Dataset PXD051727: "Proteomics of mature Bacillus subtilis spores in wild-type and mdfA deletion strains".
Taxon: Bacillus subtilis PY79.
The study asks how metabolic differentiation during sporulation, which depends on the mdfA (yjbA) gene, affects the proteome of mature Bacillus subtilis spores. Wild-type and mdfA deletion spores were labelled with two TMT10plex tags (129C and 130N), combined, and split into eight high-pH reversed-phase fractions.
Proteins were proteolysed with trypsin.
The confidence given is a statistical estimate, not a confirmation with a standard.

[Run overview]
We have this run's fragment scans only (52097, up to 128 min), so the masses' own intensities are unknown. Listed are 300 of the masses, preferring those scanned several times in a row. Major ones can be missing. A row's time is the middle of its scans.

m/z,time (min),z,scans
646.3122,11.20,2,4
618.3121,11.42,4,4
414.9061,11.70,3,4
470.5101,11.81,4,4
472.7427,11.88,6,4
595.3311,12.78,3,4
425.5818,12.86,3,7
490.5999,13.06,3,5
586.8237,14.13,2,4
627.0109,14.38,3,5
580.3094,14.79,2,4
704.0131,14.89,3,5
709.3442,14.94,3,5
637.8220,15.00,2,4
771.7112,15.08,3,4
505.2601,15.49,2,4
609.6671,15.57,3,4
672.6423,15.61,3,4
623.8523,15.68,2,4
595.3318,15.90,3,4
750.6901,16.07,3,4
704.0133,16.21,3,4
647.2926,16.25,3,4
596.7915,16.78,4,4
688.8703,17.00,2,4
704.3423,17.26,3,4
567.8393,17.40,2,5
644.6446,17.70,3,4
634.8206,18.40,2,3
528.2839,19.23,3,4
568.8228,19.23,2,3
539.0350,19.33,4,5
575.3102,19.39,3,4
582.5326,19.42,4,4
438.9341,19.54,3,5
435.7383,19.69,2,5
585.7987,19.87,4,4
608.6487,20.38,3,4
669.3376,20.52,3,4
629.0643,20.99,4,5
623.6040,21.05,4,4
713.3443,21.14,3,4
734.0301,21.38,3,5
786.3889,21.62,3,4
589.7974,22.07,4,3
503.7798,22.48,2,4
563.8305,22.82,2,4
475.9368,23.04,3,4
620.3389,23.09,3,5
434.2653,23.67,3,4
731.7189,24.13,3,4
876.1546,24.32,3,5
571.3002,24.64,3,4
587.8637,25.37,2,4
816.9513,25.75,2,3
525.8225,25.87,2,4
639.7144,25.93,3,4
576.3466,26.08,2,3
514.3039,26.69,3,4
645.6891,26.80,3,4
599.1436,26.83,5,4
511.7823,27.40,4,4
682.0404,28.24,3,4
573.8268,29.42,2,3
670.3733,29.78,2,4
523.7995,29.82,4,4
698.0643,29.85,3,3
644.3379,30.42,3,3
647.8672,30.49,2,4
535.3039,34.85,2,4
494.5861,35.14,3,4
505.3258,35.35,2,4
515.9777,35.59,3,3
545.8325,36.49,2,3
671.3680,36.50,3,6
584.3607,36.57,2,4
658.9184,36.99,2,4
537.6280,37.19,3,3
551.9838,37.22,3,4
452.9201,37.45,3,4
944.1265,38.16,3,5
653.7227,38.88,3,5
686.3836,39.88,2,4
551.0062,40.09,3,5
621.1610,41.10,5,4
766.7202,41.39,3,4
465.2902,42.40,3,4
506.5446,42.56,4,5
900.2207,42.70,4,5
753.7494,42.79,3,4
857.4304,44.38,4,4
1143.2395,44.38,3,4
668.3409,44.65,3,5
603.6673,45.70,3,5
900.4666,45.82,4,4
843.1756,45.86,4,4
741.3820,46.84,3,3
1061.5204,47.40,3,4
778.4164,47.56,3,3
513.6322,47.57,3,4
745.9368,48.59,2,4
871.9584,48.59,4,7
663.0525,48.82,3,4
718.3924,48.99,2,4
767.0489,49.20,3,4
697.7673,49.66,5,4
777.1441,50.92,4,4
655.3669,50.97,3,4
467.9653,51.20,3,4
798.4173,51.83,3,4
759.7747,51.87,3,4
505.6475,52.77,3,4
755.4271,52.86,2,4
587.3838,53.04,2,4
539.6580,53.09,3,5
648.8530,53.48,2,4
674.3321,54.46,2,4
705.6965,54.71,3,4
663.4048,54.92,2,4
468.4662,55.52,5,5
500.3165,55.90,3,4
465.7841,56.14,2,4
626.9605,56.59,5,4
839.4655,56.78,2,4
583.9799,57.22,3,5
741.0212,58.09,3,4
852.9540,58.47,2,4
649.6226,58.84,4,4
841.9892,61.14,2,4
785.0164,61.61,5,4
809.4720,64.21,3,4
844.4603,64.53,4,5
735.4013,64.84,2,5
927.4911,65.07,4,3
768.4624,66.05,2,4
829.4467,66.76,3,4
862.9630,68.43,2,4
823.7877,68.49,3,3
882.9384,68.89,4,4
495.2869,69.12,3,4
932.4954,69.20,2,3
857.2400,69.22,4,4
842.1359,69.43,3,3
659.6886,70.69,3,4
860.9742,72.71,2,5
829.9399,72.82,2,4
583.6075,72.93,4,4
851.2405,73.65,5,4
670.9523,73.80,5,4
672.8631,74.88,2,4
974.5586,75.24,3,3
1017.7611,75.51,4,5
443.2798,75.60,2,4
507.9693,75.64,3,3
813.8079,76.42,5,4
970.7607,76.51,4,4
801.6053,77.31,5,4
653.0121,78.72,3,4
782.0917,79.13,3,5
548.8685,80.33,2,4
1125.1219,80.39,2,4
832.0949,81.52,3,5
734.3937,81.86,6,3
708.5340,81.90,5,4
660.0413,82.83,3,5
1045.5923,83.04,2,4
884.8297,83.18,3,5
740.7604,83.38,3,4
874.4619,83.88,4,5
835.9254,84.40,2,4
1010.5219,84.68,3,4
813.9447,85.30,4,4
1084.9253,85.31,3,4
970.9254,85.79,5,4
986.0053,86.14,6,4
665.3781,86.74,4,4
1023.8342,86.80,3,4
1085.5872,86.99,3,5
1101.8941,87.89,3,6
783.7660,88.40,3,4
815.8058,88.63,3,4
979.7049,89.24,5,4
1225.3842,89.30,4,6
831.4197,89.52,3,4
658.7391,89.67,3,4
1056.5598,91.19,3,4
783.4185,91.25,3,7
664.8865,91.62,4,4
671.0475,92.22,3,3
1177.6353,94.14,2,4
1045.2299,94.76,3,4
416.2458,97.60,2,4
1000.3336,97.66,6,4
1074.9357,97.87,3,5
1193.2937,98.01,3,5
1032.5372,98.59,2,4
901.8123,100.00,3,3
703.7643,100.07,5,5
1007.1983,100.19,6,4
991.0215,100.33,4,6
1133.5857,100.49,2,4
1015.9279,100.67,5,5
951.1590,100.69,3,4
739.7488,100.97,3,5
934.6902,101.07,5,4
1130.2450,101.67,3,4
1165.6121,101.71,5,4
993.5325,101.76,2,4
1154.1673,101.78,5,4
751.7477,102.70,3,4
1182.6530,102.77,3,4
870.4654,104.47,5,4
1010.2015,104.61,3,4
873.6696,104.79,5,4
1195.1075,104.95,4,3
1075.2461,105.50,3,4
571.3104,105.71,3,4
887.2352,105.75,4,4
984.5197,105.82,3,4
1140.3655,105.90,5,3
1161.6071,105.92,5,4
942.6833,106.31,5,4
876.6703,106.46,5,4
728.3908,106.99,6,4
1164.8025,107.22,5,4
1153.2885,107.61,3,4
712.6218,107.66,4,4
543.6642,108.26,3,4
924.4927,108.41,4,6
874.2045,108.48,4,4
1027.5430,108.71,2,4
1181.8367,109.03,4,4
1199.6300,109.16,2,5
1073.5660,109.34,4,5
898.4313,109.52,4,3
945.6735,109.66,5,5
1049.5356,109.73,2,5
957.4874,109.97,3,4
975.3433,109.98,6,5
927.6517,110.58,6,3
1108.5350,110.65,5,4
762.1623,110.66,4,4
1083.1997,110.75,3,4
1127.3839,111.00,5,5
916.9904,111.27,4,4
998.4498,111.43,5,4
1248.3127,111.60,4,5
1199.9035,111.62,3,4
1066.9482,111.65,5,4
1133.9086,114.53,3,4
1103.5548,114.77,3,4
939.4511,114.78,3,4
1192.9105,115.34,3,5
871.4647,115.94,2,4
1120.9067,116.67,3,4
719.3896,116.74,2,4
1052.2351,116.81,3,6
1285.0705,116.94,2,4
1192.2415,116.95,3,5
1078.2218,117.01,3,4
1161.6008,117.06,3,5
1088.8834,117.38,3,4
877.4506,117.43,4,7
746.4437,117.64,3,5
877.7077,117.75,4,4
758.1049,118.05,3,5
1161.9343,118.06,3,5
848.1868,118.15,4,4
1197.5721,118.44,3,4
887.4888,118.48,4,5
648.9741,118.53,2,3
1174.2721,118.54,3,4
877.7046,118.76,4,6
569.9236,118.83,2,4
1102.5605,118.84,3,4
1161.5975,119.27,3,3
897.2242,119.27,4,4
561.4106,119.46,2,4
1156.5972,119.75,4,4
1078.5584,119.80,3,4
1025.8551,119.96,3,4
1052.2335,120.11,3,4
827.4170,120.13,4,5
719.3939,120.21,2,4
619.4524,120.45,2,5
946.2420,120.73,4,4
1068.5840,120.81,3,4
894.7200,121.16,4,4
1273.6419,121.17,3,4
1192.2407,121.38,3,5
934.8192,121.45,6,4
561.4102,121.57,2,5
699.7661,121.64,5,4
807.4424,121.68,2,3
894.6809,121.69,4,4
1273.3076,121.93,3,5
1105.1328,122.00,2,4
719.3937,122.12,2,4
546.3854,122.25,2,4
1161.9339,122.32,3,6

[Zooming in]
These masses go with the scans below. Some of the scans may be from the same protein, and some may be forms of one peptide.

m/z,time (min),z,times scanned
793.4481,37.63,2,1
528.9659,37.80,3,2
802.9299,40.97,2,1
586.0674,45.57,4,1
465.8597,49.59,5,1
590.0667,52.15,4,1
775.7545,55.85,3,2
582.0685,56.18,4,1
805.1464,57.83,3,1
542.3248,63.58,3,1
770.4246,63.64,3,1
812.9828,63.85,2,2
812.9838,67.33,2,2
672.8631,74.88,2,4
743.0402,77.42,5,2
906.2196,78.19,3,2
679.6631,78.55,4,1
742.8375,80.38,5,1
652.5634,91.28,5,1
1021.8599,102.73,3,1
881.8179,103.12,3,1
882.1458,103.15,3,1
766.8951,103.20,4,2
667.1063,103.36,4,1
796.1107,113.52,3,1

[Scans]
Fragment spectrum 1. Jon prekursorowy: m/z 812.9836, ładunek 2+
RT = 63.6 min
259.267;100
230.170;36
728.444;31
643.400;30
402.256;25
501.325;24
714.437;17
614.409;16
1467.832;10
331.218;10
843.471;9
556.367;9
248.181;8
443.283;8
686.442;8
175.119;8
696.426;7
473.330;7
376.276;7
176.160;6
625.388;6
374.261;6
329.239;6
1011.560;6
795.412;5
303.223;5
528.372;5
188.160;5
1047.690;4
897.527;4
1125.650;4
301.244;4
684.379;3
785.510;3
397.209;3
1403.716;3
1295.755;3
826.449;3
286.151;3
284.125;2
Assignments: 175.119 y1, 230.170 cleaved tag, 284.125 int. PAN[Deamidated], 286.151 y2-NH3, 303.223 a1, 331.218 b1, 374.261 a2, 397.209 int. LPAN[Deamidated], 402.256 b2, 473.330 a3, 501.325 b3, 614.409 b4, 728.444 y6, 826.449 y7-NH3, 843.471 y7, 897.527 b7, 1011.560 y9
Matches:
- [TMT6plex]-TAVLPAN[Deamidated]LIQAQR - confident
Protein: 6-phosphogluconate dehydrogenase, NADP(+)-dependent, decarboxylating (gndA, P80859)

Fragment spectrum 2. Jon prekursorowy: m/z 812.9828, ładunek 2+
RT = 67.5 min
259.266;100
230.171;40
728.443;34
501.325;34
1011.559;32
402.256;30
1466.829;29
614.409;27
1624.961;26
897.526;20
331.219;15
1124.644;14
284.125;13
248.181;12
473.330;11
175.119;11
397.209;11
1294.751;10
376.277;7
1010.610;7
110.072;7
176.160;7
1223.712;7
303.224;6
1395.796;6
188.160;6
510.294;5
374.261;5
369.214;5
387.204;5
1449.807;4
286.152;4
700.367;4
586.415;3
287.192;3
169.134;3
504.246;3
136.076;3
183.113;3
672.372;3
Same precursor as scan 1, but 4 min later. Shared peaks include that scan's b1, b2, b3, b4, b7, y1, y6 and y9.
Assignments: 175.119 y1, 230.171 cleaved tag, 284.125 int. PAN[Deamidated], 286.152 y2-NH3, 303.224 a1, 331.219 b1, 374.261 a2, 397.209 int. LPAN[Deamidated], 402.256 b2, 473.330 a3, 501.325 b3, 510.294 int. PAN[Deamidated]LI, 586.415 a4, 614.409 b4, 728.443 y6, 897.526 b7, 1010.610 b8, 1011.559 y9, 1124.644 y10, 1223.712 y11, 1294.751 y12, 1624.961 precursor
Matches:
- [TMT6plex]-TAVLPAN[Deamidated]LIQAQR - confident
Protein: 6-phosphogluconate dehydrogenase, NADP(+)-dependent, decarboxylating (gndA, P80859)

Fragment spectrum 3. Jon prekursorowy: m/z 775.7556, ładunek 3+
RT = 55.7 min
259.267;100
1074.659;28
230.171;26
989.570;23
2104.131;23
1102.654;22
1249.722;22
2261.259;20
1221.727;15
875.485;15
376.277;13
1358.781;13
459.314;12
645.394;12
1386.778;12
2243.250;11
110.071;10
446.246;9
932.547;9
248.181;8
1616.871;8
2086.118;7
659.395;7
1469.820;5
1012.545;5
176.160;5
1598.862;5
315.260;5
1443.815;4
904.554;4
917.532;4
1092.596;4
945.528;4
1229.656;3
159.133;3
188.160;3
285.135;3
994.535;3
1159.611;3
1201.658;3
Assignments: 110.071 immonium H, 230.171 cleaved tag, 376.277 y1, 446.246 b2, 459.314 y2-CH4SO, 645.394 y3-CH4SO, 875.485 y5-CH4SO, 904.554 a4, 932.547 b4, 989.570 b5, 1012.545 y6-CH4SO, 1074.659 a6, 1102.654 b6, 1159.611 y7-CH4SO, 1221.727 a7, 1249.722 b7, 1358.781 a8, 1386.778 b8, 1469.820 b9-H2O, 1598.862 b10-H2O, 1616.871 b10
Matches:
- [TMT6plex]-TDK[TMT6plex]EGIFHTEWM[Oxidation]K[TMT6plex] - confident
Protein: 6-phosphogluconate dehydrogenase, NADP(+)-dependent, decarboxylating (gndA, P80859)

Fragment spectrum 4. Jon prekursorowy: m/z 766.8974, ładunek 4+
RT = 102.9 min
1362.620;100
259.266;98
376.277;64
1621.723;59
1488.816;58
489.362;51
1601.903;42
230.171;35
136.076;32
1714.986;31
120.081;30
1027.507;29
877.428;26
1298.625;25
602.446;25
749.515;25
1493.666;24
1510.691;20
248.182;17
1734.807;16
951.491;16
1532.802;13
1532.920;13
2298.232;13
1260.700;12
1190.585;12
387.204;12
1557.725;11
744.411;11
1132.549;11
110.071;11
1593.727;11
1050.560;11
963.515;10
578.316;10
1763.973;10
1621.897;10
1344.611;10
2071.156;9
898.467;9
Assignments: 110.071 immonium H, 120.081 immonium F, 136.076 immonium Y, 230.171 cleaved tag, 376.277 y1, 489.362 y2, 602.446 y3, 749.515 y4, 898.467 b6, 963.515 b7-CH4SO, 1027.507 b7, 1190.585 b8, 1298.625 b10-CH4SO, 1344.611 b10-H2O, 1362.620 b10, 1493.666 b11, 1557.725 b12-CH4SO, 1593.727 a12, 1621.723 b12, 1734.807 b13
Matches:
- [TMT6plex]-M[Oxidation]VHN[Deamidated]GIEYGDMQLISESYFILK[TMT6plex] picked at isotope +2 - fairly confident
Protein: 6-phosphogluconate dehydrogenase, NADP(+)-dependent, decarboxylating (gndA, P80859)

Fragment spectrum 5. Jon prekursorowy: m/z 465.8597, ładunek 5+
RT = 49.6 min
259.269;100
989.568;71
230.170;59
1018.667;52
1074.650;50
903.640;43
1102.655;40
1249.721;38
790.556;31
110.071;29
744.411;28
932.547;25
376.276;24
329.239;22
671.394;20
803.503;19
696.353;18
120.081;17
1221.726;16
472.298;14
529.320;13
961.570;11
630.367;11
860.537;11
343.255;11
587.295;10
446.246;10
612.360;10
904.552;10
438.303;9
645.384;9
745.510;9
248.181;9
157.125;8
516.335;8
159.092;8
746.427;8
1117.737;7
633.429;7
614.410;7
The same neutral mass as scan 3, at another charge, but 6 min earlier. Shared peaks include scan 3's b2, b4, b5, b6, b7 and y1.
Assignments: 110.071 immonium H, 120.081 immonium F, 159.092 immonium W, 230.170 cleaved tag, 376.276 y1, 446.246 b2, 744.411 b9^2, 803.503 b3, 904.552 a4, 932.547 b4, 961.570 a5, 989.568 b5, 1074.650 a6, 1102.655 b6, 1221.726 a7, 1249.721 b7
Matches:
- [TMT6plex]-TDK[TMT6plex]EGIFHTEWM[Oxidation]K[TMT6plex] - fairly confident
Protein: 6-phosphogluconate dehydrogenase, NADP(+)-dependent, decarboxylating (gndA, P80859)
Probable second peptide in the scan: [TMT6plex]-LEGTNVDLGK[TMT6plex]K[TMT6plex] [z=4] - 472.298 b2, 529.320 b3, 630.367 b4, 790.556 y3, 903.640 y4, 1018.667 y5, 1117.737 y6

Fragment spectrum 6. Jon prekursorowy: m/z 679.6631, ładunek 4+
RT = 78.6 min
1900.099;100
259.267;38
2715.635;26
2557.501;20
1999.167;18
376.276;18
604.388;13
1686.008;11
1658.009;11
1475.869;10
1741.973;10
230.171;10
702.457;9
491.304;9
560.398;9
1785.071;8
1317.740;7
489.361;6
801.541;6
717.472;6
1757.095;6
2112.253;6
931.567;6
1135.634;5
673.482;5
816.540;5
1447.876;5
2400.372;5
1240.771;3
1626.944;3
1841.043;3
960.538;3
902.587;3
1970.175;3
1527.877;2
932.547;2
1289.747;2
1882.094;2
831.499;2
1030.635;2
Assignments: 230.171 cleaved tag, 376.276 y1, 491.304 y2, 604.388 y3, 702.457 b2, 717.472 y4, 816.540 y5, 831.499 b3, 931.567 y6, 932.547 a4, 960.538 b4, 1030.635 y7, 1240.771 y9, 1447.876 a7, 1475.869 b7, 1658.009 a9, 1686.008 b9, 1785.071 b10, 1882.094 b11-H2O, 1900.099 b11, 1999.167 b12, 2112.253 b13, 2715.635 precursor
Matches:
- [TMT6plex]-K[TMT6plex]DEETGK[TMT6plex]PLVDVILDK[TMT6plex] - confident
Protein: 6-phosphogluconate dehydrogenase, NADP(+)-dependent, decarboxylating (gndA, P80859)

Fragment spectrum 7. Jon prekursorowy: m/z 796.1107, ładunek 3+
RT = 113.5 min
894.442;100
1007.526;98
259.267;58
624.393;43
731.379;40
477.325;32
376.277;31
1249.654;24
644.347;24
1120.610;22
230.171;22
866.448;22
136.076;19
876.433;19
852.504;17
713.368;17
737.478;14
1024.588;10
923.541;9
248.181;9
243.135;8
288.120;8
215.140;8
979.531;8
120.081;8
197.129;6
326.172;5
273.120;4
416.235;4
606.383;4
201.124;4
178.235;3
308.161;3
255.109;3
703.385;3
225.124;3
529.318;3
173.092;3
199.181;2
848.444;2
Assignments: 120.081 immonium F, 136.076 immonium Y, 173.092 int. TA, 197.129 int. IT-H2O, 215.140 int. IT, 225.124 int. EL-H2O, 230.171 cleaved tag, 243.135 int. EL, 288.120 int. TAD, 376.277 y1, 416.235 b2, 477.325 y2, 529.318 b3, 606.383 y3-H2O, 624.393 y3, 644.347 b4, 703.385 a5, 713.368 b5-H2O, 731.379 b5, 737.478 y4, 852.504 y5, 866.448 a6, 876.433 b6-H2O, 894.442 b6, 923.541 y6, 979.531 a7, 1007.526 b7, 1024.588 y7, 1120.610 b8, 1249.654 b9
Matches:
- [TMT6plex]-GELDSYLIEITADIFTK[TMT6plex] - confident
Protein: 6-phosphogluconate dehydrogenase, NADP(+)-dependent, decarboxylating (gndA, P80859)

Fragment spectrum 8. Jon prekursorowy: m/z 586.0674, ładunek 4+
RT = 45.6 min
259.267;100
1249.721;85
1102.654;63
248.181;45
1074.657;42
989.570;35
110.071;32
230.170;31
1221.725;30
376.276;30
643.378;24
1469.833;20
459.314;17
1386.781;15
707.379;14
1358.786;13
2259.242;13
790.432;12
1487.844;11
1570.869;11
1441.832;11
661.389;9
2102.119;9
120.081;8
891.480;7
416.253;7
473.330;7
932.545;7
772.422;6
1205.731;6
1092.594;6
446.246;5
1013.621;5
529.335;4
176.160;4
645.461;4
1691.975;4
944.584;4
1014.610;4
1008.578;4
Against scan 5, the neutral mass is about 15.98 Da heavier. Shared peaks include scan 5's b2, b4, b5, b6, b7 and y1.
Assignments: 110.071 immonium H, 120.081 immonium F, 230.170 cleaved tag, 376.276 y1, 446.246 b2, 459.314 y2-CH4SO, 661.389 y3-CH4SO, 707.379 y3-H2O, 790.432 y4-CH4SO, 891.480 y5-CH4SO, 932.545 b4, 989.570 b5, 1074.657 a6, 1102.654 b6, 1221.725 a7, 1249.721 b7, 1358.786 a8, 1386.781 b8
Matches:
- [TMT6plex]-TDK[TMT6plex]EGIFHTEW[Oxidation]M[Oxidation]K[TMT6plex] - leaning
Protein: 6-phosphogluconate dehydrogenase, NADP(+)-dependent, decarboxylating (gndA, P80859), if the peptide is right

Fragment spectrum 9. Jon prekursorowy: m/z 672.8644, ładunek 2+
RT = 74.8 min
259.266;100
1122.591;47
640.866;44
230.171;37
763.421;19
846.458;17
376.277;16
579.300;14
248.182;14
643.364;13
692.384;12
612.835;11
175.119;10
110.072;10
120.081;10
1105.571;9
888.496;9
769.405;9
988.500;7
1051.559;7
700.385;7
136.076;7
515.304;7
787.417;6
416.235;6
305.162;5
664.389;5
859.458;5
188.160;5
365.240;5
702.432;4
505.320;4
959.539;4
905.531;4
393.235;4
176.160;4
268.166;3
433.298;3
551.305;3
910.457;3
Assignments: 120.081 immonium F, 136.076 immonium Y, 175.119 y1, 230.171 cleaved tag, 305.162 y2-NH3, 365.240 a1, 393.235 b1, 551.305 a3, 579.300 b3, 640.866 precursor-CH4SO^2, 664.389 a4, 692.384 b4, 702.432 y6-CH4SO, 763.421 b5, 846.458 b6-CH4SO, 888.496 y8-CH4SO, 910.457 b6, 959.539 b7-CH4SO
Matches:
- [TMT6plex]-YGEIAM[Oxidation]IFR - confident
Protein: 6-phosphogluconate dehydrogenase, NADP(+)-dependent, decarboxylating (gndA, P80859)

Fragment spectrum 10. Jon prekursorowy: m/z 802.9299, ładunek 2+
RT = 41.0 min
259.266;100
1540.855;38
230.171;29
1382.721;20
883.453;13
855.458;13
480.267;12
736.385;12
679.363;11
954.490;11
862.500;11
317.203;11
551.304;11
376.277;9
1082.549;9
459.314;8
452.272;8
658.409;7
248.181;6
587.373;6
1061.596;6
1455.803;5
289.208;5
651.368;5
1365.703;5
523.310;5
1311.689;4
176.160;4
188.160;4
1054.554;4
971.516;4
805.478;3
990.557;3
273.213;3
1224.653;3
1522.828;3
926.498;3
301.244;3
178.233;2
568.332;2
Assignments: 230.171 cleaved tag, 289.208 a1, 317.203 b1, 376.277 y1, 452.272 a2, 459.314 y2-CH4SO, 480.267 b2, 523.310 y2, 551.304 b3, 587.373 y3-CH4SO, 651.368 y3, 658.409 y4-CH4SO, 679.363 b4, 736.385 b5, 805.478 y5-CH4SO, 855.458 a6, 862.500 y6-CH4SO, 883.453 b6, 926.498 y6, 954.490 b7, 990.557 y7-CH4SO, 1054.554 y7, 1061.596 y8-CH4SO, 1082.549 b8, 1224.653 y9-CH4SO
Matches:
- [TMT6plex]-SYAQGFAQM[Oxidation]K[TMT6plex] - confident
Protein: 6-phosphogluconate dehydrogenase, NADP(+)-dependent, decarboxylating (gndA, P80859)

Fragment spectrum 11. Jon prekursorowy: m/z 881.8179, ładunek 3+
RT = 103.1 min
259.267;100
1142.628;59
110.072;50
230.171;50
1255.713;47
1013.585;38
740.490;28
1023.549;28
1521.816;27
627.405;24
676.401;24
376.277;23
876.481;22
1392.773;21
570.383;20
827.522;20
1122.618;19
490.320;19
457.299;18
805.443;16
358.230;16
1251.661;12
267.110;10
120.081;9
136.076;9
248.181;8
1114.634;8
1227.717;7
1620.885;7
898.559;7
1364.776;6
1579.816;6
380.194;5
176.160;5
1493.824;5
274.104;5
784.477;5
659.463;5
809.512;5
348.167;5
Assignments: 110.072 immonium H, 120.081 immonium F, 230.171 cleaved tag, 267.110 int. HE, 274.104 int. SAD, 358.230 b1, 376.277 y1, 380.194 int. ELH, 457.299 b2, 490.320 y2, 570.383 b3, 627.405 b4, 676.401 y3, 740.490 b5, 805.443 y4, 809.512 b6-H2O, 827.522 b6, 876.481 y5, 898.559 b7, 1013.585 b8, 1023.549 y6, 1114.634 a9, 1122.618 y7, 1142.628 b9, 1227.717 a10, 1251.661 y8, 1255.713 b10, 1364.776 a11, 1392.773 b11, 1493.824 a12, 1521.816 b12, 1620.885 b13
Matches:
- [TMT6plex]-QVLGLSADELHEVFAEWNK[TMT6plex] - fairly confident
Protein: 6-phosphogluconate dehydrogenase, NADP(+)-dependent, decarboxylating (gndA, P80859)

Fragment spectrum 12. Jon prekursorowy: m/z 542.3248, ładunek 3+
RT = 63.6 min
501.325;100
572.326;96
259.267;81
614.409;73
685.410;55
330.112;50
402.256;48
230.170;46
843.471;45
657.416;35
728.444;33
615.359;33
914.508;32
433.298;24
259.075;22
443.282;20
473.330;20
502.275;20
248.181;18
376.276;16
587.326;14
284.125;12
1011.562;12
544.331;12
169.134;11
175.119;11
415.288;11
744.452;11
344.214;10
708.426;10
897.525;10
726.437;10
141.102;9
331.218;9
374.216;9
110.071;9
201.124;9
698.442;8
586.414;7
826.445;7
Same neutral mass as scan 1, at another charge and at about the same time. The peaks in common include scan 1's b2, b3, b4, b7, y1, y6, y7 and y9.
Assignments: 175.119 y1, 230.170 cleaved tag, 284.125 int. PAN[Deamidated], 331.218 b1, 374.216 y3, 402.256 b2, 473.330 a3, 501.325 b3, 502.275 y4, 586.414 a4, 614.409 b4, 615.359 y5, 728.444 y6, 826.445 y7-NH3, 843.471 y7, 897.525 b7, 914.508 y8, 1011.562 y9
Matches:
- [TMT6plex]-TAVLPAN[Deamidated]LIQAQR - confident
Protein: 6-phosphogluconate dehydrogenase, NADP(+)-dependent, decarboxylating (gndA, P80859)

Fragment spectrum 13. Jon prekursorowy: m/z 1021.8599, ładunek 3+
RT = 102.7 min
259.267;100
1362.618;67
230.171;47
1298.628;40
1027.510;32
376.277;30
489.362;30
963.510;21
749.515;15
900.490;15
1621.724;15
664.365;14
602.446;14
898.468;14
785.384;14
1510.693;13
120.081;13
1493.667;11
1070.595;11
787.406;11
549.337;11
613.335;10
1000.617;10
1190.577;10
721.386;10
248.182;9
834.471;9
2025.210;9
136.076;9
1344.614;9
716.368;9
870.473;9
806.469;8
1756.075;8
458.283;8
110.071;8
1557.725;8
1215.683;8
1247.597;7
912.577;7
Assignments: 110.071 immonium H, 120.081 immonium F, 136.076 immonium Y, 230.171 cleaved tag, 376.277 y1, 489.362 y2, 549.337 b3-CH4SO, 602.446 y3, 613.335 b3, 664.365 b4-CH4SO, 721.386 b5-CH4SO, 749.515 y4, 785.384 b5, 834.471 b6-CH4SO, 870.473 a6, 898.468 b6, 912.577 y5, 963.510 b7-CH4SO, 1027.510 b7, 1190.577 b8, 1215.683 y8, 1247.597 b9, 1298.628 b10-CH4SO, 1344.614 b10-H2O, 1362.618 b10, 1493.667 b11, 1557.725 b12-CH4SO, 1621.724 b12
Matches:
- [TMT6plex]-M[Oxidation]VHN[Deamidated]GIEYGDMQLISESYFILK[TMT6plex] picked at isotope +1 - fairly confident
Protein: 6-phosphogluconate dehydrogenase, NADP(+)-dependent, decarboxylating (gndA, P80859)

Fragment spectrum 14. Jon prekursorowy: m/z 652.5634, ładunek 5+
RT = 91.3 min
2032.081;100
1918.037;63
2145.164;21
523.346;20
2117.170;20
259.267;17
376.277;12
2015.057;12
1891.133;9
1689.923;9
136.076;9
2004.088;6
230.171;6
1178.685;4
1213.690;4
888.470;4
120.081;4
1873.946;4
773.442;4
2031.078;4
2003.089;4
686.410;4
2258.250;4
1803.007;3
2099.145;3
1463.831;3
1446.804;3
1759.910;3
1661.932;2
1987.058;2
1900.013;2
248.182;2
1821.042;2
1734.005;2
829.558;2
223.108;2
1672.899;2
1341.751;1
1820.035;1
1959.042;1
Assignments: 120.081 immonium F, 136.076 immonium Y, 230.171 cleaved tag, 376.277 y1, 523.346 y2, 686.410 y3, 773.442 y4, 829.558 b3, 888.470 y5, 1178.685 b6, 1446.804 b8-NH3, 1463.831 b8, 1661.932 a10, 1672.899 b10-NH3, 1689.923 b10, 1803.007 b11, 1900.013 b12-H2O, 1918.037 b12, 2004.088 a13, 2015.057 b13-NH3, 2032.081 b13, 2117.170 a14, 2145.164 b14, 2258.250 b15
Matches:
- [TMT6plex]-IK[TMT6plex]EAYDREPELDNLLLDSYFK[TMT6plex] - confident
Protein: 6-phosphogluconate dehydrogenase, NADP(+)-dependent, decarboxylating (gndA, P80859)

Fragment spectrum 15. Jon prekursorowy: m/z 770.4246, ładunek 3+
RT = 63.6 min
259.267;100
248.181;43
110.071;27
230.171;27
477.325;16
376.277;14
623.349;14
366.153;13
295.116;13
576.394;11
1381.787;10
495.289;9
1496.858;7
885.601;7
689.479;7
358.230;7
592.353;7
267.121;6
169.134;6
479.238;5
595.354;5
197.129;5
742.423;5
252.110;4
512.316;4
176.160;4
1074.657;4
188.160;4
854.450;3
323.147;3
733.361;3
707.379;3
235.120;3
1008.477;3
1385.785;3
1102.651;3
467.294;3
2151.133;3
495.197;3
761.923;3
Assignments: 110.071 immonium H, 230.171 cleaved tag, 376.277 y1, 495.289 b5^2, 1074.657 a6, 1102.651 b6
Matches:
- [TMT6plex]-TDK[TMT6plex]EGIFHTEWMK[TMT6plex] - fairly confident
Protein: 6-phosphogluconate dehydrogenase, NADP(+)-dependent, decarboxylating (gndA, P80859)

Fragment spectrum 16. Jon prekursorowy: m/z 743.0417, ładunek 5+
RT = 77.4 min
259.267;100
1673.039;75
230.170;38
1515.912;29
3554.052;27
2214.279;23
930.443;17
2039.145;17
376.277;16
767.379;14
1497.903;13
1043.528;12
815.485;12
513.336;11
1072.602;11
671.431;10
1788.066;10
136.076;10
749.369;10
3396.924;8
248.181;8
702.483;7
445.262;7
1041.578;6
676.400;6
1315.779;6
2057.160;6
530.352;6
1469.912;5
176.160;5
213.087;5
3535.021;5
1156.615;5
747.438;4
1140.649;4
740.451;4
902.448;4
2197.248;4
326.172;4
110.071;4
Assignments: 230.170 cleaved tag, 326.172 int. PEV, 376.277 y1, 445.262 b3, 671.431 b5, 702.483 y4, 740.451 b6-H2O, 815.485 b7, 1041.578 b9, 1140.649 b10, 1315.779 y9, 1469.912 a11, 1497.903 b11, 1673.039 y10, 1788.066 y11, 2039.145 b16, 2197.248 y15-NH3, 2214.279 y15
Matches:
- [TMT6plex]-ASGLLSGPEVK[TMT6plex]PVTEN[Deamidated]K[TMT6plex]EELIEAVRK[TMT6plex] - fairly confident
Protein: 6-phosphogluconate dehydrogenase, NADP(+)-dependent, decarboxylating (gndA, P80859)

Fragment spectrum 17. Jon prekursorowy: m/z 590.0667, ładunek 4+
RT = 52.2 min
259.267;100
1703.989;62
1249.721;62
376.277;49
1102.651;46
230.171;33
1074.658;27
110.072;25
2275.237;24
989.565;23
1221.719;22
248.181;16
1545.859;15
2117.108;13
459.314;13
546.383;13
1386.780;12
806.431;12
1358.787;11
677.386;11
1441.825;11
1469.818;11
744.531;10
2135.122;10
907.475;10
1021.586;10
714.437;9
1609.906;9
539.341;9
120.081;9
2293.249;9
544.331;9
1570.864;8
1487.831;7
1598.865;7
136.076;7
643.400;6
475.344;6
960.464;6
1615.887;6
Relative to scan 5, this peptide measures about 31.98 Da heavier. Shared peaks include that scan's b5, b6, b7 and y1.
Assignments: 110.072 immonium H, 120.081 immonium F, 230.171 cleaved tag, 376.277 y1, 459.314 y2-CH4SO, 544.331 int. K[TMT6plex]EG, 677.386 y3-CH4SO, 806.431 y4-CH4SO, 907.475 y5-CH4SO, 989.565 b5, 1074.658 a6, 1102.651 b6, 1221.719 a7, 1249.721 b7, 1358.787 a8, 1386.780 b8, 1469.818 b9-H2O, 1487.831 b9, 1598.865 b10-H2O
Matches:
- [TMT6plex]-TDK[TMT6plex]EGIFHTEW[Dioxidation]M[Oxidation]K[TMT6plex] - fairly confident
Protein: 6-phosphogluconate dehydrogenase, NADP(+)-dependent, decarboxylating (gndA, P80859)

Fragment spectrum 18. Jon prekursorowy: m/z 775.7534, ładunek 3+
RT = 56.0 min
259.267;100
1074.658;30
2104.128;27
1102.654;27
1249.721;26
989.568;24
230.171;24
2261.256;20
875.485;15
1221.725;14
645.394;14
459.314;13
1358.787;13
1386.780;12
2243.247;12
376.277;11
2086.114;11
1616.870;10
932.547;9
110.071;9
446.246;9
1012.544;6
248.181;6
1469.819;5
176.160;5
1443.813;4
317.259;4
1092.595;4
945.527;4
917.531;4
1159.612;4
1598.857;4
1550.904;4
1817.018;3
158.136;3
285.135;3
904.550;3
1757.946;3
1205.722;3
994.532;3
The same precursor as scan 3 and at about the same time. The peaks in common include scan 3's b2, b4, b5, b6, b7, b8, b10 and y1.
Assignments: 110.071 immonium H, 230.171 cleaved tag, 376.277 y1, 446.246 b2, 459.314 y2-CH4SO, 645.394 y3-CH4SO, 875.485 y5-CH4SO, 904.550 a4, 932.547 b4, 989.568 b5, 1012.544 y6-CH4SO, 1074.658 a6, 1102.654 b6, 1159.612 y7-CH4SO, 1221.725 a7, 1249.721 b7, 1358.787 a8, 1386.780 b8, 1469.819 b9-H2O, 1598.857 b10-H2O, 1616.870 b10
Matches:
- [TMT6plex]-TDK[TMT6plex]EGIFHTEWM[Oxidation]K[TMT6plex] - confident
Protein: 6-phosphogluconate dehydrogenase, NADP(+)-dependent, decarboxylating (gndA, P80859)

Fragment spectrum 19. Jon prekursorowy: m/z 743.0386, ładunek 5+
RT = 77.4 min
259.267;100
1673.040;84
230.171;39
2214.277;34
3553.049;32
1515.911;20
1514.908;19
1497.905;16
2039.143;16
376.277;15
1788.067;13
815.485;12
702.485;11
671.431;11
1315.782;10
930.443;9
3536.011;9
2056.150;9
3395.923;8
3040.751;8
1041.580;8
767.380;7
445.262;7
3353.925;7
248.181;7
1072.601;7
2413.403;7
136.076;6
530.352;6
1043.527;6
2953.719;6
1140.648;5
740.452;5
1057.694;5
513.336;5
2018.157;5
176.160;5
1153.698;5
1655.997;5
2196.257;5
Same precursor as scan 16 and at about the same time. The peaks in common include scan 16's b11, b16, y1, y4, y9, y10, y11 and y15.
Assignments: 230.171 cleaved tag, 376.277 y1, 445.262 b3, 671.431 b5, 702.485 y4, 740.452 b6-H2O, 815.485 b7, 1041.580 b9, 1057.694 y7, 1140.648 b10, 1315.782 y9, 1497.905 b11, 1673.040 y10, 1788.067 y11, 2018.157 y13, 2039.143 b16, 2196.257 y15-H2O, 2214.277 y15, 2953.719 y20, 3040.751 y21
Matches:
- [TMT6plex]-ASGLLSGPEVK[TMT6plex]PVTEN[Deamidated]K[TMT6plex]EELIEAVRK[TMT6plex] - confident
Protein: 6-phosphogluconate dehydrogenase, NADP(+)-dependent, decarboxylating (gndA, P80859)

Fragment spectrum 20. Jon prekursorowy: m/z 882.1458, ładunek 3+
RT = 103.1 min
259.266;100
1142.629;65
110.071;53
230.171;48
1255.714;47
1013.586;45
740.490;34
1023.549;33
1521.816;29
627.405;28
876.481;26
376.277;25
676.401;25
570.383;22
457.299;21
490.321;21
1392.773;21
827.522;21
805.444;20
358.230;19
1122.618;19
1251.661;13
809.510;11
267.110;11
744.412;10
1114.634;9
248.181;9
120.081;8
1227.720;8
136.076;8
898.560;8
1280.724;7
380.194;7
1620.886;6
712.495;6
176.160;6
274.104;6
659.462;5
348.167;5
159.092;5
Assignments: 110.071 immonium H, 120.081 immonium F, 159.092 immonium W, 230.171 cleaved tag, 267.110 int. HE, 274.104 int. SAD, 358.230 b1, 376.277 y1, 380.194 int. ELH, 457.299 b2, 490.321 y2, 570.383 b3, 627.405 b4, 676.401 y3, 712.495 a5, 740.490 b5, 805.444 y4, 809.510 b6-H2O, 827.522 b6, 876.481 y5, 898.560 b7, 1013.586 b8, 1023.549 y6, 1114.634 a9, 1122.618 y7, 1142.629 b9, 1227.720 a10, 1251.661 y8, 1255.714 b10, 1392.773 b11, 1521.816 b12, 1620.886 b13
Matches:
- [TMT6plex]-QVLGLSADELHEVFAEWNK[TMT6plex] picked at isotope +1 - confident
Protein: 6-phosphogluconate dehydrogenase, NADP(+)-dependent, decarboxylating (gndA, P80859)

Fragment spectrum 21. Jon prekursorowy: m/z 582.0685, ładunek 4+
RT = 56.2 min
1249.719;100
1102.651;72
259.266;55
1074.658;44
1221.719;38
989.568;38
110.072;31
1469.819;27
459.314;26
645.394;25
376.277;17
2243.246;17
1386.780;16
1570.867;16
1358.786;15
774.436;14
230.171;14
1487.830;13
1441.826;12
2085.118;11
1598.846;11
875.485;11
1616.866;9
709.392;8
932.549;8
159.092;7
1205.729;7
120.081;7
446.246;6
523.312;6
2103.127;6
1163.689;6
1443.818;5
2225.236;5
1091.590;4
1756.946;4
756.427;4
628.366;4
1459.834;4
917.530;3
The same neutral mass as scan 3, at another charge and at about the same time. Recurring here: scan 3's b2, b4, b5, b6, b7, b8, b10 and y1.
Assignments: 110.072 immonium H, 120.081 immonium F, 159.092 immonium W, 230.171 cleaved tag, 376.277 y1, 446.246 b2, 459.314 y2-CH4SO, 523.312 y2, 645.394 y3-CH4SO, 709.392 y3, 774.436 y4-CH4SO, 875.485 y5-CH4SO, 932.549 b4, 989.568 b5, 1074.658 a6, 1102.651 b6, 1221.719 a7, 1249.719 b7, 1358.786 a8, 1386.780 b8, 1459.834 a9, 1469.819 b9-H2O, 1487.830 b9, 1616.866 b10
Matches:
- [TMT6plex]-TDK[TMT6plex]EGIFHTEWM[Oxidation]K[TMT6plex] - confident
Protein: 6-phosphogluconate dehydrogenase, NADP(+)-dependent, decarboxylating (gndA, P80859)

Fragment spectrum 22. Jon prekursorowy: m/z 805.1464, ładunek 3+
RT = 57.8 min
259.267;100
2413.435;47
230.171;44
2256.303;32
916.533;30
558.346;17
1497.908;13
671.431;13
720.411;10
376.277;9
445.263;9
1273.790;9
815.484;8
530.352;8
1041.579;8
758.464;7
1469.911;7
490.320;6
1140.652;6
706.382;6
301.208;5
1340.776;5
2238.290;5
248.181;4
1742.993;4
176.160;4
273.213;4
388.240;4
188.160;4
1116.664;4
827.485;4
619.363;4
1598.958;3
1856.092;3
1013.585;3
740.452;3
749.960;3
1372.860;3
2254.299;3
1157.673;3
Compared with scan 19, the neutral mass is about 1297.74 Da lighter. Recurring here: that scan's b3, b5, b7, b9, b10, b11 and y1. Moved by the same mass: scan 19's y11 to 490.320 (y2 here), y13 to 720.411 (y4 here), y15 to 916.533 (y6 here).
Assignments: 230.171 cleaved tag, 273.213 a1, 301.208 b1, 376.277 y1, 388.240 b2, 445.263 b3, 490.320 y2, 530.352 a4, 558.346 b4, 619.363 y3, 671.431 b5, 720.411 y4, 740.452 b6-H2O, 758.464 b6, 815.484 b7, 916.533 y6, 1013.585 a9, 1041.579 b9, 1140.652 b10, 1273.790 y7, 1372.860 y8, 1469.911 a11, 1497.908 b11, 1598.958 y10, 1856.092 y13, 2413.435 precursor
Matches:
- [TMT6plex]-ASGLLSGPEVK[TMT6plex]PVTENK[TMT6plex] - confident
Protein: 6-phosphogluconate dehydrogenase, NADP(+)-dependent, decarboxylating (gndA, P80859)

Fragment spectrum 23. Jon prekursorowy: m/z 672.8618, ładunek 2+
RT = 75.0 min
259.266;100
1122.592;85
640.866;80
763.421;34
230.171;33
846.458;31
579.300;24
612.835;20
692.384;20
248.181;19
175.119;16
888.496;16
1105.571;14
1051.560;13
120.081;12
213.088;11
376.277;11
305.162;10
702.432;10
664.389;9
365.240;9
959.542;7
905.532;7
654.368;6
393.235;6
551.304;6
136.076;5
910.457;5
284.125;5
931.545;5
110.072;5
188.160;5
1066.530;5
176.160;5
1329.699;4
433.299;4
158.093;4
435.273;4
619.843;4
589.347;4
Same precursor as scan 9 and at about the same time. The peaks in common include that scan's b1, b3, b4, b5, b6 and y1.
Assignments: 120.081 immonium F, 136.076 immonium Y, 158.093 y1-NH3, 175.119 y1, 230.171 cleaved tag, 305.162 y2-NH3, 365.240 a1, 393.235 b1, 435.273 y3, 551.304 a3, 579.300 b3, 589.347 y5-CH4SO, 640.866 precursor-CH4SO^2, 664.389 a4, 692.384 b4, 702.432 y6-CH4SO, 763.421 b5, 846.458 b6-CH4SO, 888.496 y8-CH4SO, 910.457 b6, 959.542 b7-CH4SO
Matches:
- [TMT6plex]-YGEIAM[Oxidation]IFR - confident
Protein: 6-phosphogluconate dehydrogenase, NADP(+)-dependent, decarboxylating (gndA, P80859)

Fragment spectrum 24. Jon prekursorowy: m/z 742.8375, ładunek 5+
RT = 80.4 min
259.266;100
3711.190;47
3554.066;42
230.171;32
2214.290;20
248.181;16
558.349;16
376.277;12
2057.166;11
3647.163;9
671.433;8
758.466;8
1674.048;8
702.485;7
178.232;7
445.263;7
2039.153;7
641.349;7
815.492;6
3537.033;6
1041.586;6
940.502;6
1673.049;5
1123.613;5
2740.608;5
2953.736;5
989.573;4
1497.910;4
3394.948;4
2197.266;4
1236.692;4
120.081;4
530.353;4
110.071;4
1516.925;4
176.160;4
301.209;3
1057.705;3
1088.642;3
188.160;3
Compared with scan 19, the neutral mass is about 1.01 Da lighter. Shared peaks include that scan's b5, b7, b9, b11, y1, y4, y7 and y10.
Assignments: 230.171 cleaved tag, 301.209 b1, 376.277 y1, 445.263 b3, 530.353 a4, 558.349 b4, 671.433 b5, 702.485 y4, 758.466 b6, 815.492 b7, 1041.586 b9, 1057.705 y7, 1497.910 b11, 1673.049 y10, 1674.048 y10 isotope
Matches:
- [TMT6plex]-ASGLLSGPEVK[TMT6plex]PVTENK[TMT6plex]EELIEAVRK[TMT6plex] - fairly confident
Protein: 6-phosphogluconate dehydrogenase, NADP(+)-dependent, decarboxylating (gndA, P80859)

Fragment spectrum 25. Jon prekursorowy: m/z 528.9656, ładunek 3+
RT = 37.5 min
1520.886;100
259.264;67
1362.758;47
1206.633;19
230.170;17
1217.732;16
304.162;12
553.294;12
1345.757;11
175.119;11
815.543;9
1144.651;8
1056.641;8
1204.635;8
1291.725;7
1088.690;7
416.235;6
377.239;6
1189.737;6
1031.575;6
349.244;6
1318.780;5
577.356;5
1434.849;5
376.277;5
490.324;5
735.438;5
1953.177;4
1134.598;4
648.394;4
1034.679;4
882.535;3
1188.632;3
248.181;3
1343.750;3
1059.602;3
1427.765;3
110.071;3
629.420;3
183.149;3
Assignments: 175.119 y1, 230.170 cleaved tag, 304.162 y2, 349.244 a1, 377.239 b1, 490.324 b2, 577.356 b3, 648.394 b4, 1031.575 y7-CH4SO, 1088.690 b6-CH4SO, 1144.651 y8-CH4SO, 1217.732 b7-CH4SO
Matches:
- [TMT6plex]-FISAM[Oxidation]K[TMT6plex]EER - fairly confident
Protein: 6-phosphogluconate dehydrogenase, NADP(+)-dependent, decarboxylating (gndA, P80859)

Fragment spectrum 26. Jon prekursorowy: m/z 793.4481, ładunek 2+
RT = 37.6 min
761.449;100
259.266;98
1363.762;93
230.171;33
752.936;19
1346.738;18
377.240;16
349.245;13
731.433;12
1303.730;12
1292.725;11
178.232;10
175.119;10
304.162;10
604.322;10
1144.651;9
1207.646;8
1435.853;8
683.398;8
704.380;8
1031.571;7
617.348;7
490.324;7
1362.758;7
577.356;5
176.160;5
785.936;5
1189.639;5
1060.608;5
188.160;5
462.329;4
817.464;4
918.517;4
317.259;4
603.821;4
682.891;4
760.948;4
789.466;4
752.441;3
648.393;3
Assignments: 175.119 y1, 230.171 cleaved tag, 304.162 y2, 349.245 a1, 377.240 b1, 462.329 a2, 490.324 b2, 577.356 b3, 648.393 b4, 731.433 b5-CH4SO, 760.948 precursor-CH4SO^2, 761.449 precursor-CH4SO^2 isotope, 1031.571 y7-CH4SO, 1144.651 y8-CH4SO
Matches:
- [TMT6plex]-FISAM[Oxidation]K[TMT6plex]EER picked at isotope +1 - fairly confident
Protein: 6-phosphogluconate dehydrogenase, NADP(+)-dependent, decarboxylating (gndA, P80859)

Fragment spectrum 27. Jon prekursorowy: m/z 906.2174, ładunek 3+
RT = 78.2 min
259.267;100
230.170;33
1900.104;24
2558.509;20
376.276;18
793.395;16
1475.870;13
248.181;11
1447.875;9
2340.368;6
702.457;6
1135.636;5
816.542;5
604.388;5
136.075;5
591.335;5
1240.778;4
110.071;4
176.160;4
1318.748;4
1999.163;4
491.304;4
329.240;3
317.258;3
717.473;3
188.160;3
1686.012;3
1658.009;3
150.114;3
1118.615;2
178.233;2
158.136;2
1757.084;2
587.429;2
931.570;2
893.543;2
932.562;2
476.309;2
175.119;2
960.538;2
Assignments: 230.170 cleaved tag, 376.276 y1, 491.304 y2, 587.429 b1, 604.388 y3, 702.457 b2, 717.473 y4, 816.542 y5, 931.570 y6, 960.538 b4, 1118.615 b6, 1240.778 y9, 1447.875 a7, 1475.870 b7, 1658.009 a9, 1686.012 b9, 1900.104 b11, 1999.163 b12, 2340.368 b15
Matches:
- [TMT6plex]-K[TMT6plex]DEETGK[TMT6plex]PLVDVILDK[TMT6plex] picked at isotope +1 - confident
Protein: 6-phosphogluconate dehydrogenase, NADP(+)-dependent, decarboxylating (gndA, P80859)

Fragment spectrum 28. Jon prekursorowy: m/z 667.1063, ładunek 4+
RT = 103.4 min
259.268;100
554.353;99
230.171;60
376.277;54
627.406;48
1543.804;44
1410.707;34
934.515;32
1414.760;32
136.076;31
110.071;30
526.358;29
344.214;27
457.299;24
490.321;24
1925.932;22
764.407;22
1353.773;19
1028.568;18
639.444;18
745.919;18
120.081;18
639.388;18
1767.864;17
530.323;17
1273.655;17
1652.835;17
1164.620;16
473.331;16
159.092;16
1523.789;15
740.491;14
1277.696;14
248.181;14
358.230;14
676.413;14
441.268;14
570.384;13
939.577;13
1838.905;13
Compared with scan 11, this peptide measures about 21.96 Da heavier. Recurring here: scan 11's b1, b2, b3, b4, b5, y1 and y2. Shifted by that mass: scan 11's b12 to 1543.804.
Assignments: 110.071 immonium H, 120.081 immonium F, 159.092 immonium W, 230.171 cleaved tag, 358.230 b1, 376.277 y1, 457.299 b2, 490.321 y2, 570.384 b3, 627.406 b4, 740.491 b5, 1273.655 y8, 1410.707 y9, 1523.789 y10, 1543.804 b12, 1652.835 y11, 1767.864 y12, 1838.905 y13, 1925.932 y14
Matches:
- [TMT6plex]-QVLGLSADELHEVFAEWNK[TMT6plex] plus a sodium ion in place of a proton (+21.982 Da), site not determined - fairly confident
Protein: 6-phosphogluconate dehydrogenase, NADP(+)-dependent, decarboxylating (gndA, P80859)

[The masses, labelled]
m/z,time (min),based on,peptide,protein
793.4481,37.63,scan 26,[TMT6plex]-FISAM[Oxidation]K[TMT6plex]EER picked at isotope +1,gndA
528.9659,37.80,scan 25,[TMT6plex]-FISAM[Oxidation]K[TMT6plex]EER,gndA
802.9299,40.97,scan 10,[TMT6plex]-SYAQGFAQM[Oxidation]K[TMT6plex],gndA
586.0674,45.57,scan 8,[TMT6plex]-TDK[TMT6plex]EGIFHTEW[Oxidation]M[Oxidation]K[TMT6plex] (uncertain),"gndA, if the peptide is right"
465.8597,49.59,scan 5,[TMT6plex]-TDK[TMT6plex]EGIFHTEWM[Oxidation]K[TMT6plex],gndA
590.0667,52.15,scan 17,[TMT6plex]-TDK[TMT6plex]EGIFHTEW[Dioxidation]M[Oxidation]K[TMT6plex],gndA
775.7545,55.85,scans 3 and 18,[TMT6plex]-TDK[TMT6plex]EGIFHTEWM[Oxidation]K[TMT6plex],gndA
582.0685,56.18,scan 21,[TMT6plex]-TDK[TMT6plex]EGIFHTEWM[Oxidation]K[TMT6plex],gndA
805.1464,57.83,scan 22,[TMT6plex]-ASGLLSGPEVK[TMT6plex]PVTENK[TMT6plex],gndA
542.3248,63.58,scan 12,[TMT6plex]-TAVLPAN[Deamidated]LIQAQR,gndA
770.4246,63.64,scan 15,[TMT6plex]-TDK[TMT6plex]EGIFHTEWMK[TMT6plex],gndA
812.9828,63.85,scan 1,[TMT6plex]-TAVLPAN[Deamidated]LIQAQR,gndA
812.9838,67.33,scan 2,[TMT6plex]-TAVLPAN[Deamidated]LIQAQR,gndA
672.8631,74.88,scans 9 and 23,[TMT6plex]-YGEIAM[Oxidation]IFR,gndA
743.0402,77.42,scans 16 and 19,[TMT6plex]-ASGLLSGPEVK[TMT6plex]PVTEN[Deamidated]K[TMT6plex]EELIEAVRK[TMT6plex],gndA
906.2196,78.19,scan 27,[TMT6plex]-K[TMT6plex]DEETGK[TMT6plex]PLVDVILDK[TMT6plex] picked at isotope +1,gndA
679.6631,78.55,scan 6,[TMT6plex]-K[TMT6plex]DEETGK[TMT6plex]PLVDVILDK[TMT6plex],gndA
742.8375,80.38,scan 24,[TMT6plex]-ASGLLSGPEVK[TMT6plex]PVTENK[TMT6plex]EELIEAVRK[TMT6plex],gndA
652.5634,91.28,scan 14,[TMT6plex]-IK[TMT6plex]EAYDREPELDNLLLDSYFK[TMT6plex],gndA
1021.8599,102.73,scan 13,[TMT6plex]-M[Oxidation]VHN[Deamidated]GIEYGDMQLISESYFILK[TMT6plex] picked at isotope +1,gndA
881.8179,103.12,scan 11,[TMT6plex]-QVLGLSADELHEVFAEWNK[TMT6plex],gndA
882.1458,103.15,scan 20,[TMT6plex]-QVLGLSADELHEVFAEWNK[TMT6plex] picked at isotope +1,gndA
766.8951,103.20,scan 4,[TMT6plex]-M[Oxidation]VHN[Deamidated]GIEYGDMQLISESYFILK[TMT6plex] picked at isotope +2,gndA
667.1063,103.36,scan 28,[TMT6plex]-QVLGLSADELHEVFAEWNK[TMT6plex] with a sodium ion in place of a proton (+21.982 Da) (unlocalised),gndA
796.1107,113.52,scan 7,[TMT6plex]-GELDSYLIEITADIFTK[TMT6plex],gndA

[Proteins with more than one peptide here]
- Scans 1, 2, 3, 4, 5, 6, 7, 9, 10, 11, 12, 13, 14, 15, 16, 17, 18, 19, 20, 21, 22, 23, 24, 25, 26, 27 and 28: 12 peptides of 6-phosphogluconate dehydrogenase, NADP(+)-dependent, decarboxylating (gndA, P80859). These scans cover residues 183-256, 288-296, 299-324, 333-342, 354-362, 375-395, 434-446 and 457-469 of its 469 residues. Scan 8 may belong here too.